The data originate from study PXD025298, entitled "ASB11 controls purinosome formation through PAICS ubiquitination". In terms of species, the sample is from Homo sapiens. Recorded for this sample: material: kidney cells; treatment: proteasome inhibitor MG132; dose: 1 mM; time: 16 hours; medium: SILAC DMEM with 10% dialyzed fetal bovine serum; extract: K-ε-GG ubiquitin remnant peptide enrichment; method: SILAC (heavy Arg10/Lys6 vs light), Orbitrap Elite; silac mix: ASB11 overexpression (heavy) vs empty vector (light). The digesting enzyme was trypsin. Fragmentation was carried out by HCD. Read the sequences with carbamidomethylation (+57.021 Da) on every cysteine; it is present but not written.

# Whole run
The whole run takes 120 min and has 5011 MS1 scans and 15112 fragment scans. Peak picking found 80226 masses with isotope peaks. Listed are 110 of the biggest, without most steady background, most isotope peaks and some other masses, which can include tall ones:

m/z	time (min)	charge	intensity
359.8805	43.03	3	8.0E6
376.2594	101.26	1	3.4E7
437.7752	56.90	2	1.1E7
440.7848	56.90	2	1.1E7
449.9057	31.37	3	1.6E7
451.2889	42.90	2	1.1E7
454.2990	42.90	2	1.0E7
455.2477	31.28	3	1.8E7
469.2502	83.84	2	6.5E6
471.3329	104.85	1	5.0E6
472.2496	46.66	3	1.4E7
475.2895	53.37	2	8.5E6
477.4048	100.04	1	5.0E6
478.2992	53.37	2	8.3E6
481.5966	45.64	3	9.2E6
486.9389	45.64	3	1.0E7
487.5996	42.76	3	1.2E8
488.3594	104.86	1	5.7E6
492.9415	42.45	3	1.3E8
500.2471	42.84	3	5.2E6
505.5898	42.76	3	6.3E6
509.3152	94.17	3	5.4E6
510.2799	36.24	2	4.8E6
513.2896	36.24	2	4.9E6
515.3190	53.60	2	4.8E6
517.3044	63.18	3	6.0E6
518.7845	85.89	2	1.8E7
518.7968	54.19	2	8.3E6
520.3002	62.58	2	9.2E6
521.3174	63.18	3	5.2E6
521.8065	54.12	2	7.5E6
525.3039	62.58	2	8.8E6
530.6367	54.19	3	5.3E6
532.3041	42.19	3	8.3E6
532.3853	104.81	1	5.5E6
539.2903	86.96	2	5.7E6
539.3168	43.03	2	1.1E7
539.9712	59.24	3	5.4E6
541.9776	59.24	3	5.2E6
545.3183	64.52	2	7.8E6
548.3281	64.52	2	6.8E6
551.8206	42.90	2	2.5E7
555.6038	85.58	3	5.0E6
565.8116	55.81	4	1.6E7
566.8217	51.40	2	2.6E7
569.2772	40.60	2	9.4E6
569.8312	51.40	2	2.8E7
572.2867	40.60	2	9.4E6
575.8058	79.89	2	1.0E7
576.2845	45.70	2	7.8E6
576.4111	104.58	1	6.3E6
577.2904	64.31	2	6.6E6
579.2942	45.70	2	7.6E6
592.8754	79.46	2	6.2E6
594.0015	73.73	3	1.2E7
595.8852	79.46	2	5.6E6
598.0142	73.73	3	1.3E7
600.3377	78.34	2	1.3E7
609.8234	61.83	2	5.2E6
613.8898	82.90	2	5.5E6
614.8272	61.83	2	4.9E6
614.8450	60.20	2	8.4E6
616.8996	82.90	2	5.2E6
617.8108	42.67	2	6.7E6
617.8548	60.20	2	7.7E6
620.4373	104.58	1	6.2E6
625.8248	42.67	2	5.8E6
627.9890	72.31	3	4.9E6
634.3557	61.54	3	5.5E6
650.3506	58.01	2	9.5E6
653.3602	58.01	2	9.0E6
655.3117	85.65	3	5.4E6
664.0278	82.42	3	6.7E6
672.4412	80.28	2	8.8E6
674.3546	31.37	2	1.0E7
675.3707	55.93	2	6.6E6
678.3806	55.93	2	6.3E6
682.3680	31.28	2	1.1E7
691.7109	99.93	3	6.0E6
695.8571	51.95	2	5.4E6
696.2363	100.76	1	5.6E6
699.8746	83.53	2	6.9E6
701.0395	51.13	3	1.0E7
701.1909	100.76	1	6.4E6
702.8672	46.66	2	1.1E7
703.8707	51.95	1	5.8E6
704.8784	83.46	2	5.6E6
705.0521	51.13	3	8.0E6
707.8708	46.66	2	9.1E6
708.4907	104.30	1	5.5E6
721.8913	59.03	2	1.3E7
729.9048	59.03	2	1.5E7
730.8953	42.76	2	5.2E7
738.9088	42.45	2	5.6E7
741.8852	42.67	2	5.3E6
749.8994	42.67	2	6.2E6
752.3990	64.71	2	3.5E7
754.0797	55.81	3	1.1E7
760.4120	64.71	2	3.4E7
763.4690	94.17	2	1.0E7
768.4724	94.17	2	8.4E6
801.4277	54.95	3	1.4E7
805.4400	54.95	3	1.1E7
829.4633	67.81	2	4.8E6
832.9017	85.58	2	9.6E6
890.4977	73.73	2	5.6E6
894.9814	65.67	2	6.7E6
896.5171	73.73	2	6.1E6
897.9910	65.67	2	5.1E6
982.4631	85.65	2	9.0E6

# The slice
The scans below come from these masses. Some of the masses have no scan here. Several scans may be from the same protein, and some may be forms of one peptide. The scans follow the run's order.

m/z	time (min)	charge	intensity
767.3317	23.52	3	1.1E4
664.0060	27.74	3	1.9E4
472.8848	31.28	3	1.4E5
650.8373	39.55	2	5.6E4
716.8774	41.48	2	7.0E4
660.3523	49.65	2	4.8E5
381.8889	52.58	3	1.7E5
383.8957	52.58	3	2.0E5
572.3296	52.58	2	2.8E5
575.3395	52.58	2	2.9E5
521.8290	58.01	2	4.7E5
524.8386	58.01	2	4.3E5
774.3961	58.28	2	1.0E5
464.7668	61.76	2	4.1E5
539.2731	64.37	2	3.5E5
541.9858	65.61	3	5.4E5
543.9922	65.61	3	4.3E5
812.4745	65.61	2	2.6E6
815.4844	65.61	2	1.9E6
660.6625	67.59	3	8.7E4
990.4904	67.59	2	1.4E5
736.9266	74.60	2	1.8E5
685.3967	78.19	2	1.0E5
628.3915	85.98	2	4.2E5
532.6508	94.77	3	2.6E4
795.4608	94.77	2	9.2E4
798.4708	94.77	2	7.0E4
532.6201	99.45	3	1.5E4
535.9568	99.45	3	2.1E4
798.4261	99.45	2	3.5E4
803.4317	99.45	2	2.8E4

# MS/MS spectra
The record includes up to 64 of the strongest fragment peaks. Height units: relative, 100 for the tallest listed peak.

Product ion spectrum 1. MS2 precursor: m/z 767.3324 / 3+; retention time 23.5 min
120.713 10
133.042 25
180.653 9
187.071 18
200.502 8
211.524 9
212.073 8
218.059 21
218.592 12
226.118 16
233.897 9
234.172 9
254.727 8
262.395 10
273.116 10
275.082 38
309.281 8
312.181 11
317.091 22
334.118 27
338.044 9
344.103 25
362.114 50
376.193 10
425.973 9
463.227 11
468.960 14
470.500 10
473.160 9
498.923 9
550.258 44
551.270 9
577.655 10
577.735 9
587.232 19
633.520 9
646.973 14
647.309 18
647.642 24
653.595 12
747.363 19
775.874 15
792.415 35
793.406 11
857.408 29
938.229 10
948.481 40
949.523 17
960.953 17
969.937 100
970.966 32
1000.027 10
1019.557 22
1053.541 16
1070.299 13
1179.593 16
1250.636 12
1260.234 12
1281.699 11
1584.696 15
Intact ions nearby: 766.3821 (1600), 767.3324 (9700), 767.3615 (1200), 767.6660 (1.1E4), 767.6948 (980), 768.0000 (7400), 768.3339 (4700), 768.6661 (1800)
Identified fragments: 376.193 y4, 463.227 y5, 550.258 y6, 792.415 y7, 948.481 y9, 1019.557 y10, 1179.593 y11, 1250.636 y12, 747.363 y15++, 775.874 y16++, 857.408 y17++, 969.937 y20++, 218.059 b2, 275.082 b3, 362.114 b4, 587.232 b7, 960.953 y20-H2O++, 344.103 b4-H2O, 133.042 a1, 334.118 a4, 187.071 internal GE, 226.118 internal PGA, 551.270 y6 iso1, 793.406 y7 iso1
Candidates: {"CGGSPGAYGGGEACAGVK[+114.0429]SSGSGR": "high"}

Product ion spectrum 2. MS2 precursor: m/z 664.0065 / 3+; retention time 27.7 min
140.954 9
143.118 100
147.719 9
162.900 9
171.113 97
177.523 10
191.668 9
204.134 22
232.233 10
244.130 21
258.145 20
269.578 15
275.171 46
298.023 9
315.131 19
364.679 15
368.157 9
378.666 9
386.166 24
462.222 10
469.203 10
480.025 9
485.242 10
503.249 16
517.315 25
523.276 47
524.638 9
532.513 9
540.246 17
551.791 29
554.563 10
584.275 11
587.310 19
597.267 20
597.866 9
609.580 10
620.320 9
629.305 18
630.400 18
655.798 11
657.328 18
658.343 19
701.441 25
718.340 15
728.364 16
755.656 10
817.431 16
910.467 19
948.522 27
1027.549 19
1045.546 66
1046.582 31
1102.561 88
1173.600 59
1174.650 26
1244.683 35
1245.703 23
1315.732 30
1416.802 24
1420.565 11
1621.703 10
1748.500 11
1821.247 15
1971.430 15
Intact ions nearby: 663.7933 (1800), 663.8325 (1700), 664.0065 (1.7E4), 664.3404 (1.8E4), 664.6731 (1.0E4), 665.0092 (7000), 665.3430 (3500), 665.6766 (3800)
Identified fragments: 204.134 y2, 275.171 y3, 517.315 y4, 630.400 y5, 701.441 y6, 948.522 y8, 1045.546 y9, 523.276 y9++, 1102.561 y10, 551.791 y10++, 1173.600 y11, 587.310 y11++, 1244.683 y12, 1315.732 y13, 658.343 y13++, 910.467 y19++, 171.113 b2, 258.145 b3, 503.249 b6, 817.431 b10, 1027.549 y9-H2O, 485.242 b6-H2O, 657.328 b8-H2O, 728.364 b9-H2O, 143.118 a2, 244.130 internal ATA, 1245.703 y12 iso1
Candidates: {"VASGSTATAAAGPSCALK[+114.0429]AGK": "high"}

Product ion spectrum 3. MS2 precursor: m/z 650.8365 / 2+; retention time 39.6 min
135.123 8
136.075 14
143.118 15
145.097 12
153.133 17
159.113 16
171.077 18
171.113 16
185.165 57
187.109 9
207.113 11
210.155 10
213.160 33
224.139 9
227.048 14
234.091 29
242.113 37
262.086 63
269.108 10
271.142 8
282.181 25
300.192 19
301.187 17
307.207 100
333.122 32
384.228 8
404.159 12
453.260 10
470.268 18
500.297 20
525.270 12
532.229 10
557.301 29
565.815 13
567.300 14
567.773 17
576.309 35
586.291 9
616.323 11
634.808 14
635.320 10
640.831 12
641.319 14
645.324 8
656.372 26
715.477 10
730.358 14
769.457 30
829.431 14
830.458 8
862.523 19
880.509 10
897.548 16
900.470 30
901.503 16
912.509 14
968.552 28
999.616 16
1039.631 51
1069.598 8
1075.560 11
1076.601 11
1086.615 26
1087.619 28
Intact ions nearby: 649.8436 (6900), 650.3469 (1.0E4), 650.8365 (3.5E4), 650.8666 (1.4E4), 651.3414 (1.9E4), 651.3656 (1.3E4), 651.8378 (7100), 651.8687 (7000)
Identified fragments: 153.133 y1, 210.155 y2, 307.207 y3, 470.268 y4, 557.301 y5, 656.372 y6, 769.457 y7, 968.552 y9, 262.086 b2, 333.122 b3, 404.159 b4, 135.123 y1-H2O, 234.091 a2, 271.142 internal AAQ, 282.181 internal LVS-H2O, 300.192 internal LVS, 384.228 internal AAQL, 136.075 imm. Y
Candidates: {"TCAAQLVSYPGK[+6.0201]": "high"}

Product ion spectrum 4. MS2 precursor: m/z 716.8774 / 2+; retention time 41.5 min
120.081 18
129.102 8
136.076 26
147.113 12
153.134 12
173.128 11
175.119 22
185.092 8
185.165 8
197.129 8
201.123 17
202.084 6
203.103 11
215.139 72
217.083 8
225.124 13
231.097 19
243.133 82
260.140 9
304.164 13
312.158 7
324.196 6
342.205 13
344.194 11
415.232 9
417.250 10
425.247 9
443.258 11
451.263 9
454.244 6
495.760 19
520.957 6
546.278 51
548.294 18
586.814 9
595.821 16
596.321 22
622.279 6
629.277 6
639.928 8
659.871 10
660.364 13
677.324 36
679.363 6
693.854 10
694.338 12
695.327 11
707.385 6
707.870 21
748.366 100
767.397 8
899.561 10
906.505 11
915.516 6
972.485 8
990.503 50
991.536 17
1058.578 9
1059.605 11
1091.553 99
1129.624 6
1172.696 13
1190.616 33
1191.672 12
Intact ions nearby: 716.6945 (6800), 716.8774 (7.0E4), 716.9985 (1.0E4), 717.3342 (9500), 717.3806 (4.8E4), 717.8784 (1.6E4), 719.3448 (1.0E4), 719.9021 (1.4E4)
Identified fragments: 175.119 y1, 304.164 y2, 417.250 y3, 548.294 y4, 677.324 y5, 748.366 y6, 990.503 y7, 495.760 y7++, 1091.553 y8, 546.278 y8++, 1190.616 y9, 595.821 y9++, 243.133 b2, 342.205 b3, 443.258 b4, 1129.624 b9, 972.485 y7-H2O, 586.814 y9-H2O++, 225.124 b2-H2O, 324.196 b3-H2O, 425.247 b4-H2O, 215.139 a2, 707.870 precursor-H2O++, 173.128 internal VT-CO, 201.123 internal VT, 344.194 internal TK[+114.0429], 415.232 internal TK[+114.0429]A, 596.321 y9++ iso1
Candidates: {"ELVTK[+114.0429]AEMLER": "high"}

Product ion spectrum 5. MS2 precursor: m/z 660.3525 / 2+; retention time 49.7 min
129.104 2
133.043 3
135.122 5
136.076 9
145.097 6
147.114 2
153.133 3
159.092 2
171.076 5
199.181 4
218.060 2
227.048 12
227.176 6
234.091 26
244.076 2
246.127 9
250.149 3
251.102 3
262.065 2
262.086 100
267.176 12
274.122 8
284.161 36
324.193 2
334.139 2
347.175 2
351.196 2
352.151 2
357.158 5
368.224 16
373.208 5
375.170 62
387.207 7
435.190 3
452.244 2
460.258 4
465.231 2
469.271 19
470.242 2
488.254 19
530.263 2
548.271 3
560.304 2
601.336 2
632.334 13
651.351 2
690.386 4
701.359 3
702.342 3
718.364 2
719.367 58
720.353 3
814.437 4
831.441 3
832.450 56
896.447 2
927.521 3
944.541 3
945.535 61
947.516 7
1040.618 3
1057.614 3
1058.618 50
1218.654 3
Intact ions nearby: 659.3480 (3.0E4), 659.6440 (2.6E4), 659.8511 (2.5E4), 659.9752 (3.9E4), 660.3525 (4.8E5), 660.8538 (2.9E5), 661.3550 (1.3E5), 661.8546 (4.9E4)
Identified fragments: 153.133 y1, 267.176 y2, 368.224 y3, 469.271 y4, 632.334 y5, 719.367 y6, 832.450 y7, 945.535 y8, 1058.618 y9, 1218.654 y10, 262.086 b2, 375.170 b3, 488.254 b4, 601.336 b5, 135.122 y1-H2O, 250.149 y2-NH3, 351.196 y3-NH3, 452.244 y4-NH3, 701.359 y6-H2O, 702.342 y6-NH3, 814.437 y7-H2O, 927.521 y8-H2O, 1040.618 y9-H2O, 244.076 b2-H2O, 357.158 b3-H2O, 470.242 b4-H2O, 234.091 a2, 347.175 a3, 460.258 a4, 651.351 precursor-H2O++, 199.181 internal LL-CO, 227.176 internal LL, 246.127 internal CL-CO, 251.102 internal SY, 274.122 internal CL, 334.139 internal SYT-H2O, 352.151 internal SYT, 387.207 internal CLL, 465.231 internal ISYT, 133.043 imm. C(cam), 136.076 imm. Y
Candidates: {"TCLLISYTTNK[+6.0201]": "high"}

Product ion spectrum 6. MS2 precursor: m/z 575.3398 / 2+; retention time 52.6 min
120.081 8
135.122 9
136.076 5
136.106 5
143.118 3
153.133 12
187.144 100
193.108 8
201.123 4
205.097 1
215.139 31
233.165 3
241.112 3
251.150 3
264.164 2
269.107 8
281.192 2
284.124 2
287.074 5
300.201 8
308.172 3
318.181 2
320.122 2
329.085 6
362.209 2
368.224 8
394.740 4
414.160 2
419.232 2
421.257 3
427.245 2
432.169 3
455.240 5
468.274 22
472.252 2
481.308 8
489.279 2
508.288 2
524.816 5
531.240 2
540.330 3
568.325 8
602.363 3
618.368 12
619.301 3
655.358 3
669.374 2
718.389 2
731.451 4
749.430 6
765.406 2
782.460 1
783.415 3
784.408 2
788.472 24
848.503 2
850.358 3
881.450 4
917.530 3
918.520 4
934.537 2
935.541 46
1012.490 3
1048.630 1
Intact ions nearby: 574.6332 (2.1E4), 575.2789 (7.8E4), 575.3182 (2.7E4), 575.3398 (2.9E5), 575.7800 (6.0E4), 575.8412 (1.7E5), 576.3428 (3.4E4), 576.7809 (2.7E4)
Identified fragments: 153.133 y1, 281.192 y2, 368.224 y3, 481.308 y4, 618.368 y5, 731.451 y6, 788.472 y7, 394.740 y7++, 935.541 y8, 468.274 y8++, 1048.630 y9, 524.816 y9++, 215.139 b2, 362.209 b3, 419.232 b4, 669.374 b6, 782.460 b7, 135.122 y1-H2O, 136.106 y1-NH3, 264.164 y2-NH3, 917.530 y8-H2O, 918.520 y8-NH3, 187.144 a2, 201.123 internal LS, 205.097 internal FG, 251.150 internal LH, 308.172 internal GLH, 318.181 internal LFG, 421.257 internal GLHL, 455.240 internal FGLH, 120.081 imm. F
Candidates: {"TLFGLHLSQK[+6.0201]": "high"}

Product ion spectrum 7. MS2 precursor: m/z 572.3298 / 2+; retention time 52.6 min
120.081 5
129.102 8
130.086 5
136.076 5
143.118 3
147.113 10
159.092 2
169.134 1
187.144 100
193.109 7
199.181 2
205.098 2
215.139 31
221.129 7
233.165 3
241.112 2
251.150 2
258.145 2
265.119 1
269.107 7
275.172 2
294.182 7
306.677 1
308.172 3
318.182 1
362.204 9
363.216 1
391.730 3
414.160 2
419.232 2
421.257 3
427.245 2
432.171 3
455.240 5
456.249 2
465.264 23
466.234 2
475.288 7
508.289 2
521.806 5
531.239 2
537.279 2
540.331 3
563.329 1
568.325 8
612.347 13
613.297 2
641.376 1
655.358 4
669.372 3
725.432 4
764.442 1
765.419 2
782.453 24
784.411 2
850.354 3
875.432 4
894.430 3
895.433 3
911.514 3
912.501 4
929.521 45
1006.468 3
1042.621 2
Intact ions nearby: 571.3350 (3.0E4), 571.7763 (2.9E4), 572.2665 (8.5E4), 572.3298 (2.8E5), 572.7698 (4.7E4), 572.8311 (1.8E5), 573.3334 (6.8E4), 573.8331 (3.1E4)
Compared with scan 6, this peptide measures about 6.02 Da lighter. Shared peaks include that scan's b2, b3, b4, b6 and b7. Moved by the same mass: that scan's y1 to 147.113, y2 to 275.172, y4 to 475.288, y5 to 612.347, y6 to 725.432.
Identified fragments: 147.113 y1, 275.172 y2, 475.288 y4, 612.347 y5, 306.677 y5++, 725.432 y6, 363.216 y6++, 929.521 y8, 465.264 y8++, 521.806 y9++, 215.139 b2, 362.204 b3, 419.232 b4, 669.372 b6, 782.453 b7, 391.730 b7++, 129.102 y1-H2O, 130.086 y1-NH3, 258.145 y2-NH3, 765.419 y7-NH3, 911.514 y8-H2O, 912.501 y8-NH3, 764.442 b7-H2O, 187.144 a2, 641.376 a6, 563.329 precursor-H2O++, 205.098 internal FG, 251.150 internal LH, 308.172 internal GLH, 318.182 internal LFG, 421.257 internal GLHL, 455.240 internal FGLH, 120.081 imm. F, 456.249 internal FGLH iso1
Candidates: {"TLFGLHLSQK": "high"}
Probably co-isolated: HMYVFGDFK, charge 2, m/z 572.27; its peaks: 269.107 b2, 294.182 y2, 432.171 b3, 466.234 y4, 531.239 b4, 613.297 y5, 850.354 b7, 875.432 y7, 1006.468 y8

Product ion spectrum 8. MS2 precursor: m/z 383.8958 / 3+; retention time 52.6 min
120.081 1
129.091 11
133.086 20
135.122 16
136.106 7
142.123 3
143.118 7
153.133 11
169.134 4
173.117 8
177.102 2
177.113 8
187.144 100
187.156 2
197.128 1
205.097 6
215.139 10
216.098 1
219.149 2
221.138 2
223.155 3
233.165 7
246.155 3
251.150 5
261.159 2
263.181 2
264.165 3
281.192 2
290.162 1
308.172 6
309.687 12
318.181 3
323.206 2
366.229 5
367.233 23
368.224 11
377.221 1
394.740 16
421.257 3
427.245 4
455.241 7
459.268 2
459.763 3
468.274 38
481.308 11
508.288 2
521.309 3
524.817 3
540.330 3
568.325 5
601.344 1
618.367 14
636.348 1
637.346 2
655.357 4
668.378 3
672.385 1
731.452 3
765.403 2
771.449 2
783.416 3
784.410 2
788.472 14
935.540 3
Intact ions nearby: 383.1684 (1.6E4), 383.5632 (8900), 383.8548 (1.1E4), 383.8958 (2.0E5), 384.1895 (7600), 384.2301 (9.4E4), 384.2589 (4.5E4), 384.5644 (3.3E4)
Same neutral mass as scan 6, at another charge and at about the same time. Recurring here: that scan's y4, y5, y6, y7, y7++, y8, y8++ and y9++.
Identified fragments: 153.133 y1, 281.192 y2, 368.224 y3, 481.308 y4, 618.367 y5, 309.687 y5++, 731.452 y6, 366.229 y6++, 788.472 y7, 394.740 y7++, 935.540 y8, 468.274 y8++, 524.817 y9++, 215.139 b2, 135.122 y1-H2O, 136.106 y1-NH3, 263.181 y2-H2O, 264.165 y2-NH3, 601.344 y5-NH3, 771.449 y7-NH3, 459.268 y8-H2O++, 459.763 y8-NH3++, 197.128 b2-H2O, 187.144 a2, 177.102 internal FG-CO, 205.097 internal FG, 216.098 internal SQ, 223.155 internal LH-CO, 233.165 internal LF-CO, 251.150 internal LH, 261.159 internal LF, 308.172 internal GLH, 318.181 internal LFG, 421.257 internal GLHL, 455.241 internal FGLH, 120.081 imm. F
Candidates: {"TLFGLHLSQK[+6.0201]": "high"}

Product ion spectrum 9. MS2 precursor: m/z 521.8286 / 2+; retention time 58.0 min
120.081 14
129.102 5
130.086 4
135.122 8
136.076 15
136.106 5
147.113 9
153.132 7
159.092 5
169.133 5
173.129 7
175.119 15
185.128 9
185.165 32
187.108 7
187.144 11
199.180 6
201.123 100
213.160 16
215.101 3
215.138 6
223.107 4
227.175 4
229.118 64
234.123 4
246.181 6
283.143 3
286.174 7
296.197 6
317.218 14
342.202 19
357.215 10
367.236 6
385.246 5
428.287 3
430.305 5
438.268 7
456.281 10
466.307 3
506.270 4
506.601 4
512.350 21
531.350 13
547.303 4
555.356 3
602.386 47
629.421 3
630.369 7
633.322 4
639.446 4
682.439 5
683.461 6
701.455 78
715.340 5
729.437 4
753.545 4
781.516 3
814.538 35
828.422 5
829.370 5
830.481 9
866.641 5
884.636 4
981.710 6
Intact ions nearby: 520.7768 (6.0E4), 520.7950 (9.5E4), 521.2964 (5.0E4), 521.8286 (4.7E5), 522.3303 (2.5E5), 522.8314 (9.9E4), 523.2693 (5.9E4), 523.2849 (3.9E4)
Identified fragments: 147.113 y1, 246.181 y2, 317.218 y3, 430.305 y4, 531.350 y5, 602.386 y6, 701.455 y7, 814.538 y8, 229.118 b2, 342.202 b3, 129.102 y1-H2O, 130.086 y1-NH3, 201.123 a2, 185.128 internal IA, 185.165 internal IV-CO, 187.144 internal TI-CO, 199.180 internal LI-CO, 213.160 internal IV, 215.138 internal TI, 227.175 internal LI, 286.174 internal ATI, 357.215 internal ATIA, 385.246 internal IVAT
Candidates: {"DLIVATIAVK": "high"}

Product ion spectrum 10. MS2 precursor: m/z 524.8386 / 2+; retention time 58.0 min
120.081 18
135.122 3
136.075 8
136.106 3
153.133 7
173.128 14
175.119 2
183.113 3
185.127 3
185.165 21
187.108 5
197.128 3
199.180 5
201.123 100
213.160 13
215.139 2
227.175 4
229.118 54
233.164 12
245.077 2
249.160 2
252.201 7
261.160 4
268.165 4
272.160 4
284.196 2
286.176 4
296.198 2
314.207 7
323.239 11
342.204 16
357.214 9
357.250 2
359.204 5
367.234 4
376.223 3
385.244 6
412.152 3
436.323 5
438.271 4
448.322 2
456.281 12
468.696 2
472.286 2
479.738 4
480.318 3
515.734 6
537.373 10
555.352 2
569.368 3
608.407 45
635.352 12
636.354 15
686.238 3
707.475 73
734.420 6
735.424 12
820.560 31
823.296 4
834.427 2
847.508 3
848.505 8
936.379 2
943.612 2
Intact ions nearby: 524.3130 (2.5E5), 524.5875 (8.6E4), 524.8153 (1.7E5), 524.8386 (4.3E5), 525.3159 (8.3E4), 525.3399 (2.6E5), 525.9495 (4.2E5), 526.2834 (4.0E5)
Compared with scan 9, this peptide measures about 6.02 Da heavier. Recurring here: that scan's b2 and b3. Shifted by that mass: that scan's y1 to 153.133, y2 to 252.201, y3 to 323.239, y4 to 436.323, y5 to 537.373.
Identified fragments: 153.133 y1, 252.201 y2, 323.239 y3, 436.323 y4, 537.373 y5, 608.407 y6, 707.475 y7, 820.560 y8, 229.118 b2, 342.204 b3, 135.122 y1-H2O, 136.106 y1-NH3, 296.198 y6-NH3++, 201.123 a2, 314.207 a3, 185.127 internal IA, 185.165 internal IV-CO, 197.128 internal TI-H2O, 199.180 internal LI-CO, 213.160 internal IV, 215.139 internal TI, 227.175 internal LI, 268.165 internal ATI-H2O, 272.160 internal VAT, 284.196 internal IVA, 286.176 internal ATI, 357.214 internal ATIA, 385.244 internal IVAT
Candidates: {"DLIVATIAVK[+6.0201]": "high"}

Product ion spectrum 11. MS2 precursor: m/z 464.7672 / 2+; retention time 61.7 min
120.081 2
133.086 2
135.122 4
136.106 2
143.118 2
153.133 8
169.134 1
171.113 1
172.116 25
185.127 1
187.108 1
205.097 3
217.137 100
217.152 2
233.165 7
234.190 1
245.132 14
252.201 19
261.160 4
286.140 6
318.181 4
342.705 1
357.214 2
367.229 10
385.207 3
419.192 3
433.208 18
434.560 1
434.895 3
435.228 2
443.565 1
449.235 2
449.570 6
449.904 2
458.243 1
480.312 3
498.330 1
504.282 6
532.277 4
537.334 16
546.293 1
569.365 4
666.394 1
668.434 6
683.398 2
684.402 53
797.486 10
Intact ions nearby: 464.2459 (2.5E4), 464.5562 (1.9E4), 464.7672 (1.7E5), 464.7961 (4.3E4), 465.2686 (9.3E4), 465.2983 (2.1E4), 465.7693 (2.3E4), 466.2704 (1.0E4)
Identified fragments: 153.133 y1, 252.201 y2, 367.229 y3, 480.312 y4, 537.334 y5, 684.402 y6, 342.705 y6++, 797.486 y7, 245.132 b2, 135.122 y1-H2O, 136.106 y1-NH3, 234.190 y2-H2O, 666.394 y6-H2O, 217.137 a2, 143.118 internal GI-CO, 171.113 internal GI, 205.097 internal FG, 233.165 internal IF-CO, 261.160 internal IF, 286.140 internal GID, 318.181 internal IFG, 385.207 internal GIDV, 433.208 internal FGID, 120.081 imm. F
Candidates: {"MIFGIDVK[+6.0201]": "high"}

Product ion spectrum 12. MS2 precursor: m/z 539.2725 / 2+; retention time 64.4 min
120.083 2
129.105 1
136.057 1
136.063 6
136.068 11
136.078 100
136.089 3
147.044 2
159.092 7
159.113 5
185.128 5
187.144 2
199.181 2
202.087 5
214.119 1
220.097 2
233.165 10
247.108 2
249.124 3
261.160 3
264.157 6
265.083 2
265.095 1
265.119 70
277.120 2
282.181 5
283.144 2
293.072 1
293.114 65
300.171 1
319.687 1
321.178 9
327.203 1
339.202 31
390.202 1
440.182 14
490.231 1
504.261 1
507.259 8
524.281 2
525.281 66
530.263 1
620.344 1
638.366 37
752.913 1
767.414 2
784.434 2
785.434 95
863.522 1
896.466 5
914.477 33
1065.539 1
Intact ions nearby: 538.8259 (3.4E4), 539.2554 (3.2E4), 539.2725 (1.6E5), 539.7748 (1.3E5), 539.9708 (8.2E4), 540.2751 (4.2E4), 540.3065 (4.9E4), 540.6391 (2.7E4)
Identified fragments: 185.128 y1, 282.181 y2, 339.202 y3, 525.281 y4, 638.366 y5, 319.687 y5++, 785.434 y6, 914.477 y7, 293.114 b2, 440.182 b3, 896.466 y7-H2O, 265.119 a2, 530.263 precursor-H2O++, 233.165 internal FL-CO, 249.124 internal EF-CO, 261.160 internal FL, 277.120 internal EF, 300.171 internal LW, 390.202 internal EFL, 504.261 internal FLWG, 120.083 imm. F, 136.078 imm. Y, 159.092 imm. W
Candidates: {"YEFLWGPR[+10.0083]": "high"}

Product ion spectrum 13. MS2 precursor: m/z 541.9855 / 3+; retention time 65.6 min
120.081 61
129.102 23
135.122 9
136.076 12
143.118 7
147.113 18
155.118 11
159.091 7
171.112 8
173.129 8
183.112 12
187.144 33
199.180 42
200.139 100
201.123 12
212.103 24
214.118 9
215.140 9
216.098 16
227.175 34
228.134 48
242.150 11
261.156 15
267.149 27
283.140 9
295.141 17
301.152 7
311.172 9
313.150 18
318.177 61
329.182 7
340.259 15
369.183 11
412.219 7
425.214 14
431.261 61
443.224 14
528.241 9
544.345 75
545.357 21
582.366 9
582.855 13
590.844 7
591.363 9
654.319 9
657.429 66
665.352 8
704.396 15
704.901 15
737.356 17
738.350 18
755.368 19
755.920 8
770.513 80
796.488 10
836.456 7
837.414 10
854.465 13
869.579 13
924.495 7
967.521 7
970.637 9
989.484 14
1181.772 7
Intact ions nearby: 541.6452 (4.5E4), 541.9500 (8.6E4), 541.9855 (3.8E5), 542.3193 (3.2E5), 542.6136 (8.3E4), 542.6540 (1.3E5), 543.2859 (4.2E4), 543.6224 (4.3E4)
Identified fragments: 147.113 y1, 261.156 y2, 318.177 y3, 431.261 y4, 544.345 y5, 657.429 y6, 770.513 y7, 869.579 y8, 970.637 y9, 591.363 y11++, 228.134 b2, 329.182 b3, 443.224 b4, 654.319 b6, 755.368 b7, 967.521 b9, 129.102 y1-H2O, 301.152 y3-NH3, 582.366 y11-H2O++, 582.855 y11-NH3++, 311.172 b3-H2O, 425.214 b4-H2O, 737.356 b7-H2O, 837.414 b8-NH3, 200.139 a2, 143.118 internal IG-CO, 171.112 internal IG, 173.129 internal TV-CO, 183.112 internal TV-H2O, 187.144 internal LT-CO, 199.180 internal II-CO, 201.123 internal TV, 212.103 internal NP, 215.140 internal LT, 216.098 internal TN, 227.175 internal II, 295.141 internal TNP-H2O, 313.150 internal TNP, 340.259 internal IIL, 412.219 internal PNTV, 545.357 y5 iso1
Candidates: {"NLTNPNTVIILIGNK": "high"}

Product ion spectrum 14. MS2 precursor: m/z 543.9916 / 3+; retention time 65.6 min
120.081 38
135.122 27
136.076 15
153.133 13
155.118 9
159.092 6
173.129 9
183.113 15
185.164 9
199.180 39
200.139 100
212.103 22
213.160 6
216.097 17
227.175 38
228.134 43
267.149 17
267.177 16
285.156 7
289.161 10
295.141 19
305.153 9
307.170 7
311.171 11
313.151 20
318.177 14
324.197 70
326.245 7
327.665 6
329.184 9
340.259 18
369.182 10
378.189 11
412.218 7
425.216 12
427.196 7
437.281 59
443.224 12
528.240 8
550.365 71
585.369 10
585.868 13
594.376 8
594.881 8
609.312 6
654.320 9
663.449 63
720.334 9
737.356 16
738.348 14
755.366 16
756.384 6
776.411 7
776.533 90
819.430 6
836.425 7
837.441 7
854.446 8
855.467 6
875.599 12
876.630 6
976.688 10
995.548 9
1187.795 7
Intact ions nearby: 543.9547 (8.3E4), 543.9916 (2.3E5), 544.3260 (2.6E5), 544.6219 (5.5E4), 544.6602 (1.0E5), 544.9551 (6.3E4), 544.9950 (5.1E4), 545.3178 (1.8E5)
Compared with scan 13, this peptide measures about 6.02 Da heavier. The peaks in common include scan 13's b2, b3, b4, b6 and b7. Moved by the same mass: scan 13's y1 to 153.133, y2 to 267.177, y3 to 324.197, y4 to 437.281, y5 to 550.365.
Identified fragments: 153.133 y1, 267.177 y2, 324.197 y3, 437.281 y4, 550.365 y5, 663.449 y6, 776.533 y7, 875.599 y8, 594.376 y11++, 228.134 b2, 329.184 b3, 443.224 b4, 654.320 b6, 755.366 b7, 135.122 y1-H2O, 307.170 y3-NH3, 585.369 y11-H2O++, 585.868 y11-NH3++, 311.171 b3-H2O, 425.216 b4-H2O, 737.356 b7-H2O, 738.348 b7-NH3, 836.425 b8-H2O, 200.139 a2, 185.164 internal VI-CO, 199.180 internal II-CO, 212.103 internal NP, 213.160 internal VI, 216.097 internal TN, 227.175 internal II, 285.156 internal IGN, 295.141 internal TNP-H2O, 313.151 internal TNP, 326.245 internal VII, 340.259 internal IIL, 412.218 internal PNTV, 427.196 internal TNPN, 594.881 y11++ iso1, 837.441 b8-H2O iso1
Candidates: {"NLTNPNTVIILIGNK[+6.0201]": "high"}

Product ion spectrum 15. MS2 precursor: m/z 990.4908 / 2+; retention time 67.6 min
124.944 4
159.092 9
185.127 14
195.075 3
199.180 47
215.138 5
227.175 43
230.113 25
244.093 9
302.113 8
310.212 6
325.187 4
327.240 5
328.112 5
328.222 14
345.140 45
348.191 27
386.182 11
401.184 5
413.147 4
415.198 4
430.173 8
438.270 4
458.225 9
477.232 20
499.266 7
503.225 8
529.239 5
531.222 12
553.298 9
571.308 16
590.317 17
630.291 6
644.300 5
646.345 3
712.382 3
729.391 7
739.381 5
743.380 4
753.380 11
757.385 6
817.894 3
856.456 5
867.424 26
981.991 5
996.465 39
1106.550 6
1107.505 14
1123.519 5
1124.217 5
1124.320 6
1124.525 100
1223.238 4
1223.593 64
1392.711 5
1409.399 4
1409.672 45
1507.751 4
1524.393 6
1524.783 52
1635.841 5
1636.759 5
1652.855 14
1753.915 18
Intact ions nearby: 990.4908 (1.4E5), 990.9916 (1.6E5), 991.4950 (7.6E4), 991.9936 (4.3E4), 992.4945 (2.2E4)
Identified fragments: 185.127 y1, 348.191 y2, 477.232 y3, 590.317 y4, 753.380 y5, 867.424 y6, 996.465 y7, 1124.525 y8, 1223.593 y9, 1409.672 y10, 227.175 b2, 328.222 b3, 571.308 b5, 757.385 b6, 856.456 b7, 1107.505 y8-NH3, 310.212 b3-H2O, 438.270 b4-H2O, 553.298 b5-H2O, 739.381 b6-H2O, 199.180 a2, 729.391 a6, 215.138 internal LT, 230.113 internal TQ, 244.093 internal QD, 302.113 internal DW, 345.140 internal TQD, 401.184 internal DWV, 430.173 internal QDW, 458.225 internal LTQD, 529.239 internal QDWV, 531.222 internal TQDW, 159.092 imm. W
Candidates: {"LLTQDWVQENYLEYR[+10.0083]": "high"}

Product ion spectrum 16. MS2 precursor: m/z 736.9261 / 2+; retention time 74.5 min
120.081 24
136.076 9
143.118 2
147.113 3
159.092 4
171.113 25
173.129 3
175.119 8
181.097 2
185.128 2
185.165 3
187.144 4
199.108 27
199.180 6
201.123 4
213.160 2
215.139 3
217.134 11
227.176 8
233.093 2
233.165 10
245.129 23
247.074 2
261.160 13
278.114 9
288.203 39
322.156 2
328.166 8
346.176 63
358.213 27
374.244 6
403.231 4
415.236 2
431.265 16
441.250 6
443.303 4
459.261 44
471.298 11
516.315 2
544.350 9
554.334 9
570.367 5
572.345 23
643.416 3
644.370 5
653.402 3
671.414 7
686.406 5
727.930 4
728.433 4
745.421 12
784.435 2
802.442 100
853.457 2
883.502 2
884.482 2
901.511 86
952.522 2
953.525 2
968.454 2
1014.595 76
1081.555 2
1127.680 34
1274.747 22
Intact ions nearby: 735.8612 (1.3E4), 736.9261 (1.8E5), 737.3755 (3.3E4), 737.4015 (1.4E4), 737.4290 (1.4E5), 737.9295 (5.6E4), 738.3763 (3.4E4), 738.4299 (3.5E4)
Identified fragments: 175.119 y1, 288.203 y2, 403.231 y3, 516.315 y4, 644.370 y5, 745.421 y6, 802.442 y7, 901.511 y8, 1014.595 y9, 1127.680 y10, 1274.747 y11, 686.406 y12++, 199.108 b2, 346.176 b3, 459.261 b4, 572.345 b5, 671.414 b6, 728.433 b7, 784.435 y7-H2O, 883.502 y8-H2O, 884.482 y8-NH3, 181.097 b2-H2O, 328.166 b3-H2O, 441.250 b4-H2O, 554.334 b5-H2O, 653.402 b6-H2O, 171.113 a2, 431.265 a4, 544.350 a5, 643.416 a6, 727.930 precursor-H2O++, 185.165 internal LV-CO, 199.180 internal LL-CO, 213.160 internal LV, 217.134 internal PF-CO, 227.176 internal LL, 233.165 internal FL-CO, 245.129 internal PF, 261.160 internal FL, 358.213 internal PFL, 374.244 internal FLL, 471.298 internal PFLL, 570.367 internal PFLLV, 120.081 imm. F
Candidates: {"TPFLLVGTQIDLR": "high"}

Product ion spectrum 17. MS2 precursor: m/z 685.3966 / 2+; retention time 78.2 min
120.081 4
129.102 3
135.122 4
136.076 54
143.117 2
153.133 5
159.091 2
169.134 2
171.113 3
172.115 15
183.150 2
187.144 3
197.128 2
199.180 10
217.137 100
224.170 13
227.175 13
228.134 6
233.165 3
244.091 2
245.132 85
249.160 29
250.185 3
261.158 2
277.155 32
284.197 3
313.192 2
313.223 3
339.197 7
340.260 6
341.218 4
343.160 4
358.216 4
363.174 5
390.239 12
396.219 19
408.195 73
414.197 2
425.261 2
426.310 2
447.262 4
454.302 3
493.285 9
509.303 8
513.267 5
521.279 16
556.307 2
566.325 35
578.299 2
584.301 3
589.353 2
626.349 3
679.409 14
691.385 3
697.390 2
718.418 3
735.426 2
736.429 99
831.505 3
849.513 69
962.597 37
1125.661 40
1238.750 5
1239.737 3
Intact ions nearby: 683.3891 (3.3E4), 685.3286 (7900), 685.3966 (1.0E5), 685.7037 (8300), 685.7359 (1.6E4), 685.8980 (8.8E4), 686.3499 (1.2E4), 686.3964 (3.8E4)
Identified fragments: 153.133 y1, 224.170 y2, 339.197 y3, 396.219 y4, 509.303 y5, 566.325 y6, 679.409 y7, 736.429 y8, 849.513 y9, 425.261 y9++, 962.597 y10, 1125.661 y11, 1238.750 y12, 245.132 b2, 408.195 b3, 521.279 b4, 691.385 b6, 135.122 y1-H2O, 718.418 y8-H2O, 831.505 y9-H2O, 217.137 a2, 493.285 a4, 143.117 internal IG-CO, 171.113 internal IG, 199.180 internal LI-CO, 227.175 internal LI, 228.134 internal GLG, 244.091 internal GDA, 249.160 internal LY-CO, 277.155 internal LY, 284.197 internal LIG, 341.218 internal IGLG, 343.160 internal GLGD, 390.239 internal LYL, 447.262 internal YLIG, 136.076 imm. Y, 1239.737 y12 iso1
Candidates: {"MLYLIGLGLGDAK[+6.0201]": "high"}

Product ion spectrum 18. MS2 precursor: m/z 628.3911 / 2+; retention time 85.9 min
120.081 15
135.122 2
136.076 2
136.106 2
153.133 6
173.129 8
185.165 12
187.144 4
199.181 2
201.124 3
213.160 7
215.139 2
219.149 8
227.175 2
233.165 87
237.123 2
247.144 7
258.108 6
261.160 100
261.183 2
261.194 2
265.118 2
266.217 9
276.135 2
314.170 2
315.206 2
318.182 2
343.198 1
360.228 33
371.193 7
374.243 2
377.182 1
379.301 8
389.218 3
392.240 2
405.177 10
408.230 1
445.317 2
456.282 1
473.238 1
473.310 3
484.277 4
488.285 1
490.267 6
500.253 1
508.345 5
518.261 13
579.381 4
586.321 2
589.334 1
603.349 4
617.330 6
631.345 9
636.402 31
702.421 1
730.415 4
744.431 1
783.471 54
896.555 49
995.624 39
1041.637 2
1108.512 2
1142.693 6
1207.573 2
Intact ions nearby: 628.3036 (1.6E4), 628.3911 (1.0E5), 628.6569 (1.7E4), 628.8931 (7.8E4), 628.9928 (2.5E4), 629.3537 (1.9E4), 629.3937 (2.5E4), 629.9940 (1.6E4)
Identified fragments: 153.133 y1, 266.217 y2, 379.301 y3, 508.345 y4, 579.381 y5, 636.402 y6, 783.471 y7, 392.240 y7++, 896.555 y8, 995.624 y9, 1142.693 y10, 261.160 b2, 360.228 b3, 473.310 b4, 135.122 y1-H2O, 136.106 y1-NH3, 233.165 a2, 445.317 a4, 185.165 internal VL-CO, 199.181 internal IL-CO, 213.160 internal VL, 219.149 internal FV-CO, 227.175 internal IL, 247.144 internal FV, 258.108 internal GAE, 276.135 internal FGA, 314.170 internal AEI, 318.182 internal LFG, 371.193 internal GAEI, 389.218 internal LFGA, 405.177 internal FGAE, 120.081 imm. F
Candidates: {"LFVLFGAEILK[+6.0201]": "high"}

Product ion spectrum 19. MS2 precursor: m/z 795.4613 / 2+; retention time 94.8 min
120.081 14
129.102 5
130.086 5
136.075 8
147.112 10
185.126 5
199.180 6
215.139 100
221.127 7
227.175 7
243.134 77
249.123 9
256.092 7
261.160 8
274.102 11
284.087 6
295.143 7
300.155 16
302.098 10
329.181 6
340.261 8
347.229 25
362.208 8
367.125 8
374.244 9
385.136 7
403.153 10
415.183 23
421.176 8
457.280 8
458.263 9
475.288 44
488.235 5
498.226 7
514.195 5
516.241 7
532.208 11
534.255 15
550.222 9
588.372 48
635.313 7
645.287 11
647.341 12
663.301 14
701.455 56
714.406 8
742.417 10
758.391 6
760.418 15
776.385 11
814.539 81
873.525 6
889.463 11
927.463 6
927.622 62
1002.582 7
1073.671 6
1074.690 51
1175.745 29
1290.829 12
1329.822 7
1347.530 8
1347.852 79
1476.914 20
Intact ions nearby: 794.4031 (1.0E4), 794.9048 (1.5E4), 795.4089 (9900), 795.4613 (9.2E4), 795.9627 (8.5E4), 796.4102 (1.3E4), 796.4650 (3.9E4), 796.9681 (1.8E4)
Identified fragments: 147.112 y1, 347.229 y3, 475.288 y4, 588.372 y5, 701.455 y6, 814.539 y7, 927.622 y8, 1074.690 y9, 1175.745 y10, 243.134 b2, 300.155 b3, 415.183 b4, 663.301 b6, 776.385 b7, 889.463 b8, 129.102 y1-H2O, 130.086 y1-NH3, 457.280 y4-H2O, 458.263 y4-NH3, 498.226 b5-H2O, 645.287 b6-H2O, 215.139 a2, 635.313 a6, 199.180 internal LL-CO, 221.127 internal TF-CO, 227.175 internal LL, 249.123 internal TF, 256.092 internal GDT-H2O, 261.160 internal FL, 274.102 internal GDT, 284.087 internal EGD-H2O, 302.098 internal EGD, 329.181 internal IQS, 340.261 internal LLL, 362.208 internal TFL, 374.244 internal FLL, 403.153 internal EGDT, 421.176 internal GDTF, 120.081 imm. F
Candidates: {"LEGDTFLLLIQSLK": "high"}

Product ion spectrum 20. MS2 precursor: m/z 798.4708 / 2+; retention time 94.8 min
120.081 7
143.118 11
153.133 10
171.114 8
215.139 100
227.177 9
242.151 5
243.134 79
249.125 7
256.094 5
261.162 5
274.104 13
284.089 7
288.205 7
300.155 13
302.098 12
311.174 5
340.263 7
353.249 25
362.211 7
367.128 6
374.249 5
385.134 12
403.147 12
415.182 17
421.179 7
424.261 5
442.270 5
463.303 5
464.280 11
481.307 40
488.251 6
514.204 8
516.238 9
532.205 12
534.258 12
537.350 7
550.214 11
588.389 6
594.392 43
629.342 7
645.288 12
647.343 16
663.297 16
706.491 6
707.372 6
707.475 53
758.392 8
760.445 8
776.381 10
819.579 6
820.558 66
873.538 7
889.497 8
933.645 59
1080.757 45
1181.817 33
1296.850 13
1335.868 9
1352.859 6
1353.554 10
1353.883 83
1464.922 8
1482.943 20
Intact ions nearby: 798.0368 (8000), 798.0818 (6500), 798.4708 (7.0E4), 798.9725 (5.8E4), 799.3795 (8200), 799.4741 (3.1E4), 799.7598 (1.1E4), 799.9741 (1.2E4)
Relative to scan 19, the neutral mass is about 6.02 Da heavier. Shared peaks include scan 19's b2, b3, b4, b6 and b7. Shifted by that mass: that scan's y1 to 153.133, y3 to 353.249, y4 to 481.307, y5 to 594.392, y6 to 707.475.
Identified fragments: 153.133 y1, 353.249 y3, 481.307 y4, 594.392 y5, 707.475 y6, 820.558 y7, 933.645 y8, 243.134 b2, 300.155 b3, 415.182 b4, 663.297 b6, 776.381 b7, 463.303 y4-H2O, 464.280 y4-NH3, 645.288 b6-H2O, 215.139 a2, 227.177 internal LL, 242.151 internal IQ, 249.125 internal TF, 256.094 internal GDT-H2O, 261.162 internal FL, 274.104 internal GDT, 284.089 internal EGD-H2O, 302.098 internal EGD, 340.263 internal LLL, 362.211 internal TFL, 374.249 internal FLL, 403.147 internal EGDT, 442.270 internal LIQS, 120.081 imm. F
Candidates: {"LEGDTFLLLIQSLK[+6.0201]": "high"}

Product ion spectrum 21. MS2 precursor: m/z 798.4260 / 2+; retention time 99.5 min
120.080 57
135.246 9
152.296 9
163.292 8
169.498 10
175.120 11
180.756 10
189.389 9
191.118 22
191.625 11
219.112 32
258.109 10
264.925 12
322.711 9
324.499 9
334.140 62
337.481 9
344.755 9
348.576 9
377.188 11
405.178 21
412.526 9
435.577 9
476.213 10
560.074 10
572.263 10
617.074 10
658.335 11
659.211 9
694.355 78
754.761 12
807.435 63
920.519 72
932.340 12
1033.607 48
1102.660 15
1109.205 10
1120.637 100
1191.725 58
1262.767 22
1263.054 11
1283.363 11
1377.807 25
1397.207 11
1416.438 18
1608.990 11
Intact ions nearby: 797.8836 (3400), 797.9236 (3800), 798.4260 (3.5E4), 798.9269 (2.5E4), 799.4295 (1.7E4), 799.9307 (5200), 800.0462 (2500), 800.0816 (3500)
Identified fragments: 175.120 y1, 694.355 y6, 807.435 y7, 920.519 y8, 1033.607 y9, 1120.637 y10, 219.112 b2, 334.140 b3, 405.178 b4, 476.213 b5, 191.118 a2, 377.188 a4, 258.109 internal ADA, 120.080 imm. F
Candidates: {"FADAASLLLSLMTSR": "high"}

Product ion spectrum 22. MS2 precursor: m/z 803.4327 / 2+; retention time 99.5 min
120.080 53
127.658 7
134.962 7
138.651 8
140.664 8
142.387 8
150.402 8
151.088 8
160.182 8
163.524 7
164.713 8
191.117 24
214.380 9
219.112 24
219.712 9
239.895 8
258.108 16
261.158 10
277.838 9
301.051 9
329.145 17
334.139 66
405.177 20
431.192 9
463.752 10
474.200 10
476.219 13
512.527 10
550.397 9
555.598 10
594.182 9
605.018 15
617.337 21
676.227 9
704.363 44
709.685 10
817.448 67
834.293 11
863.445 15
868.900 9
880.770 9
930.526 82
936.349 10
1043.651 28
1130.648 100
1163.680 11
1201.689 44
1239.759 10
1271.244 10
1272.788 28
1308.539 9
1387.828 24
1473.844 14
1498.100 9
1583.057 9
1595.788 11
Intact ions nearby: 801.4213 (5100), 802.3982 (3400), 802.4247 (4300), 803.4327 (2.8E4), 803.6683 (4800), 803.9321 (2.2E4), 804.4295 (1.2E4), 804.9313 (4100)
Relative to scan 21, the neutral mass is about 10.01 Da heavier. Recurring here: that scan's b2, b3, b4 and b5. Moved by the same mass: scan 21's y6 to 704.363, y7 to 817.448, y8 to 930.526, y10 to 1130.648.
Identified fragments: 617.337 y5, 704.363 y6, 817.448 y7, 930.526 y8, 1130.648 y10, 1201.689 y11, 219.112 b2, 334.139 b3, 405.177 b4, 476.219 b5, 191.117 a2, 258.108 internal ADA, 329.145 internal ADAA, 120.080 imm. F
Candidates: {"FADAASLLLSLMTSR[+10.0083]": "high"}

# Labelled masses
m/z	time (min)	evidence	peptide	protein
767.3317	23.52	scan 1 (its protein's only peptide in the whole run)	CGGSPGAYGGGEACAGVK[+114.0429]SSGSGR	EIF6 (rests on one peptide)
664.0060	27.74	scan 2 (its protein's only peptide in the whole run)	VASGSTATAAAGPSCALK[+114.0429]AGK	ID1 (rests on one peptide)
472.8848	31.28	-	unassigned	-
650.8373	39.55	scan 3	TCAAQLVSYPGK[+6.0201]	NCBP1
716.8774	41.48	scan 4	ELVTK[+114.0429]AEMLER	MAGEA4
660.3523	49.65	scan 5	TCLLISYTTNK[+6.0201]	CDC42
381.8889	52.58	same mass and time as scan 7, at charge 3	TLFGLHLSQK	ATIC
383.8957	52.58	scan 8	TLFGLHLSQK[+6.0201]	ATIC
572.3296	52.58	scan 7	TLFGLHLSQK	ATIC
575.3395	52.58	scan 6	TLFGLHLSQK[+6.0201]	ATIC
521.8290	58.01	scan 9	DLIVATIAVK	ATIC
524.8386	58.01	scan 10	DLIVATIAVK[+6.0201]	ATIC
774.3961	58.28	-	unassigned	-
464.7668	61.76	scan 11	MIFGIDVK[+6.0201]	MAGEA4
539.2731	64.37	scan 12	YEFLWGPR[+10.0083]	MAGEA4 (or a close relative)
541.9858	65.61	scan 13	NLTNPNTVIILIGNK	RAB14
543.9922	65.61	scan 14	NLTNPNTVIILIGNK[+6.0201]	RAB14
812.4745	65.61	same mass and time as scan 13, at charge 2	NLTNPNTVIILIGNK	RAB14
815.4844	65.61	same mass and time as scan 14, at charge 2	NLTNPNTVIILIGNK[+6.0201]	RAB14
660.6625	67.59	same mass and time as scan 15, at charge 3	LLTQDWVQENYLEYR[+10.0083]	MAGEA4 (or a close relative)
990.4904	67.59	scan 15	LLTQDWVQENYLEYR[+10.0083]	MAGEA4 (or a close relative)
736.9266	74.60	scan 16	TPFLLVGTQIDLR	CDC42
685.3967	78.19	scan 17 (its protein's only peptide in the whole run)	MLYLIGLGLGDAK[+6.0201]	DPH5 (rests on one peptide)
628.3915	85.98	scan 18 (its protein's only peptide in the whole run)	LFVLFGAEILK[+6.0201]	TALDO1 (rests on one peptide)
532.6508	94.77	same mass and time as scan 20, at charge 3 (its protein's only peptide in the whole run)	LEGDTFLLLIQSLK[+6.0201]	SPAG1 (rests on one peptide)
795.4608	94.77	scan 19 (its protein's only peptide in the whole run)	LEGDTFLLLIQSLK	SPAG1 (rests on one peptide)
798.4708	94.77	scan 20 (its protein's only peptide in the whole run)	LEGDTFLLLIQSLK[+6.0201]	SPAG1 (rests on one peptide)
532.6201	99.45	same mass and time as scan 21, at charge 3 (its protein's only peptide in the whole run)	FADAASLLLSLMTSR	NUP85 (rests on one peptide)
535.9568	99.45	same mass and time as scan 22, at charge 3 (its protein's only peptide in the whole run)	FADAASLLLSLMTSR[+10.0083]	NUP85 (rests on one peptide)
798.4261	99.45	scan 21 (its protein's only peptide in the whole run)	FADAASLLLSLMTSR	NUP85 (rests on one peptide)
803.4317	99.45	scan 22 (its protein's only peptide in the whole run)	FADAASLLLSLMTSR[+10.0083]	NUP85 (rests on one peptide)

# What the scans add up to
- Scans 4, 11, 12 and 15: 4 peptides of Melanoma-associated antigen 4 (MAGEA4, P43358). These scans cover residues 129-139, 161-168, 246-260 and 270-277 of its 317 residues. 2 of the peptides could also come from a close relative.
- Scans 5 and 16: 2 peptides of Cell division control protein 42 homolog (CDC42, P60953). These scans cover residues 17-27 and 108-120 of its 191 residues.
- Scans 6, 7, 8, 9 and 10: 2 peptides of Bifunctional purine biosynthesis protein ATIC (ATIC, P31939). These scans cover residues 380-389 and 417-426 of its 592 residues.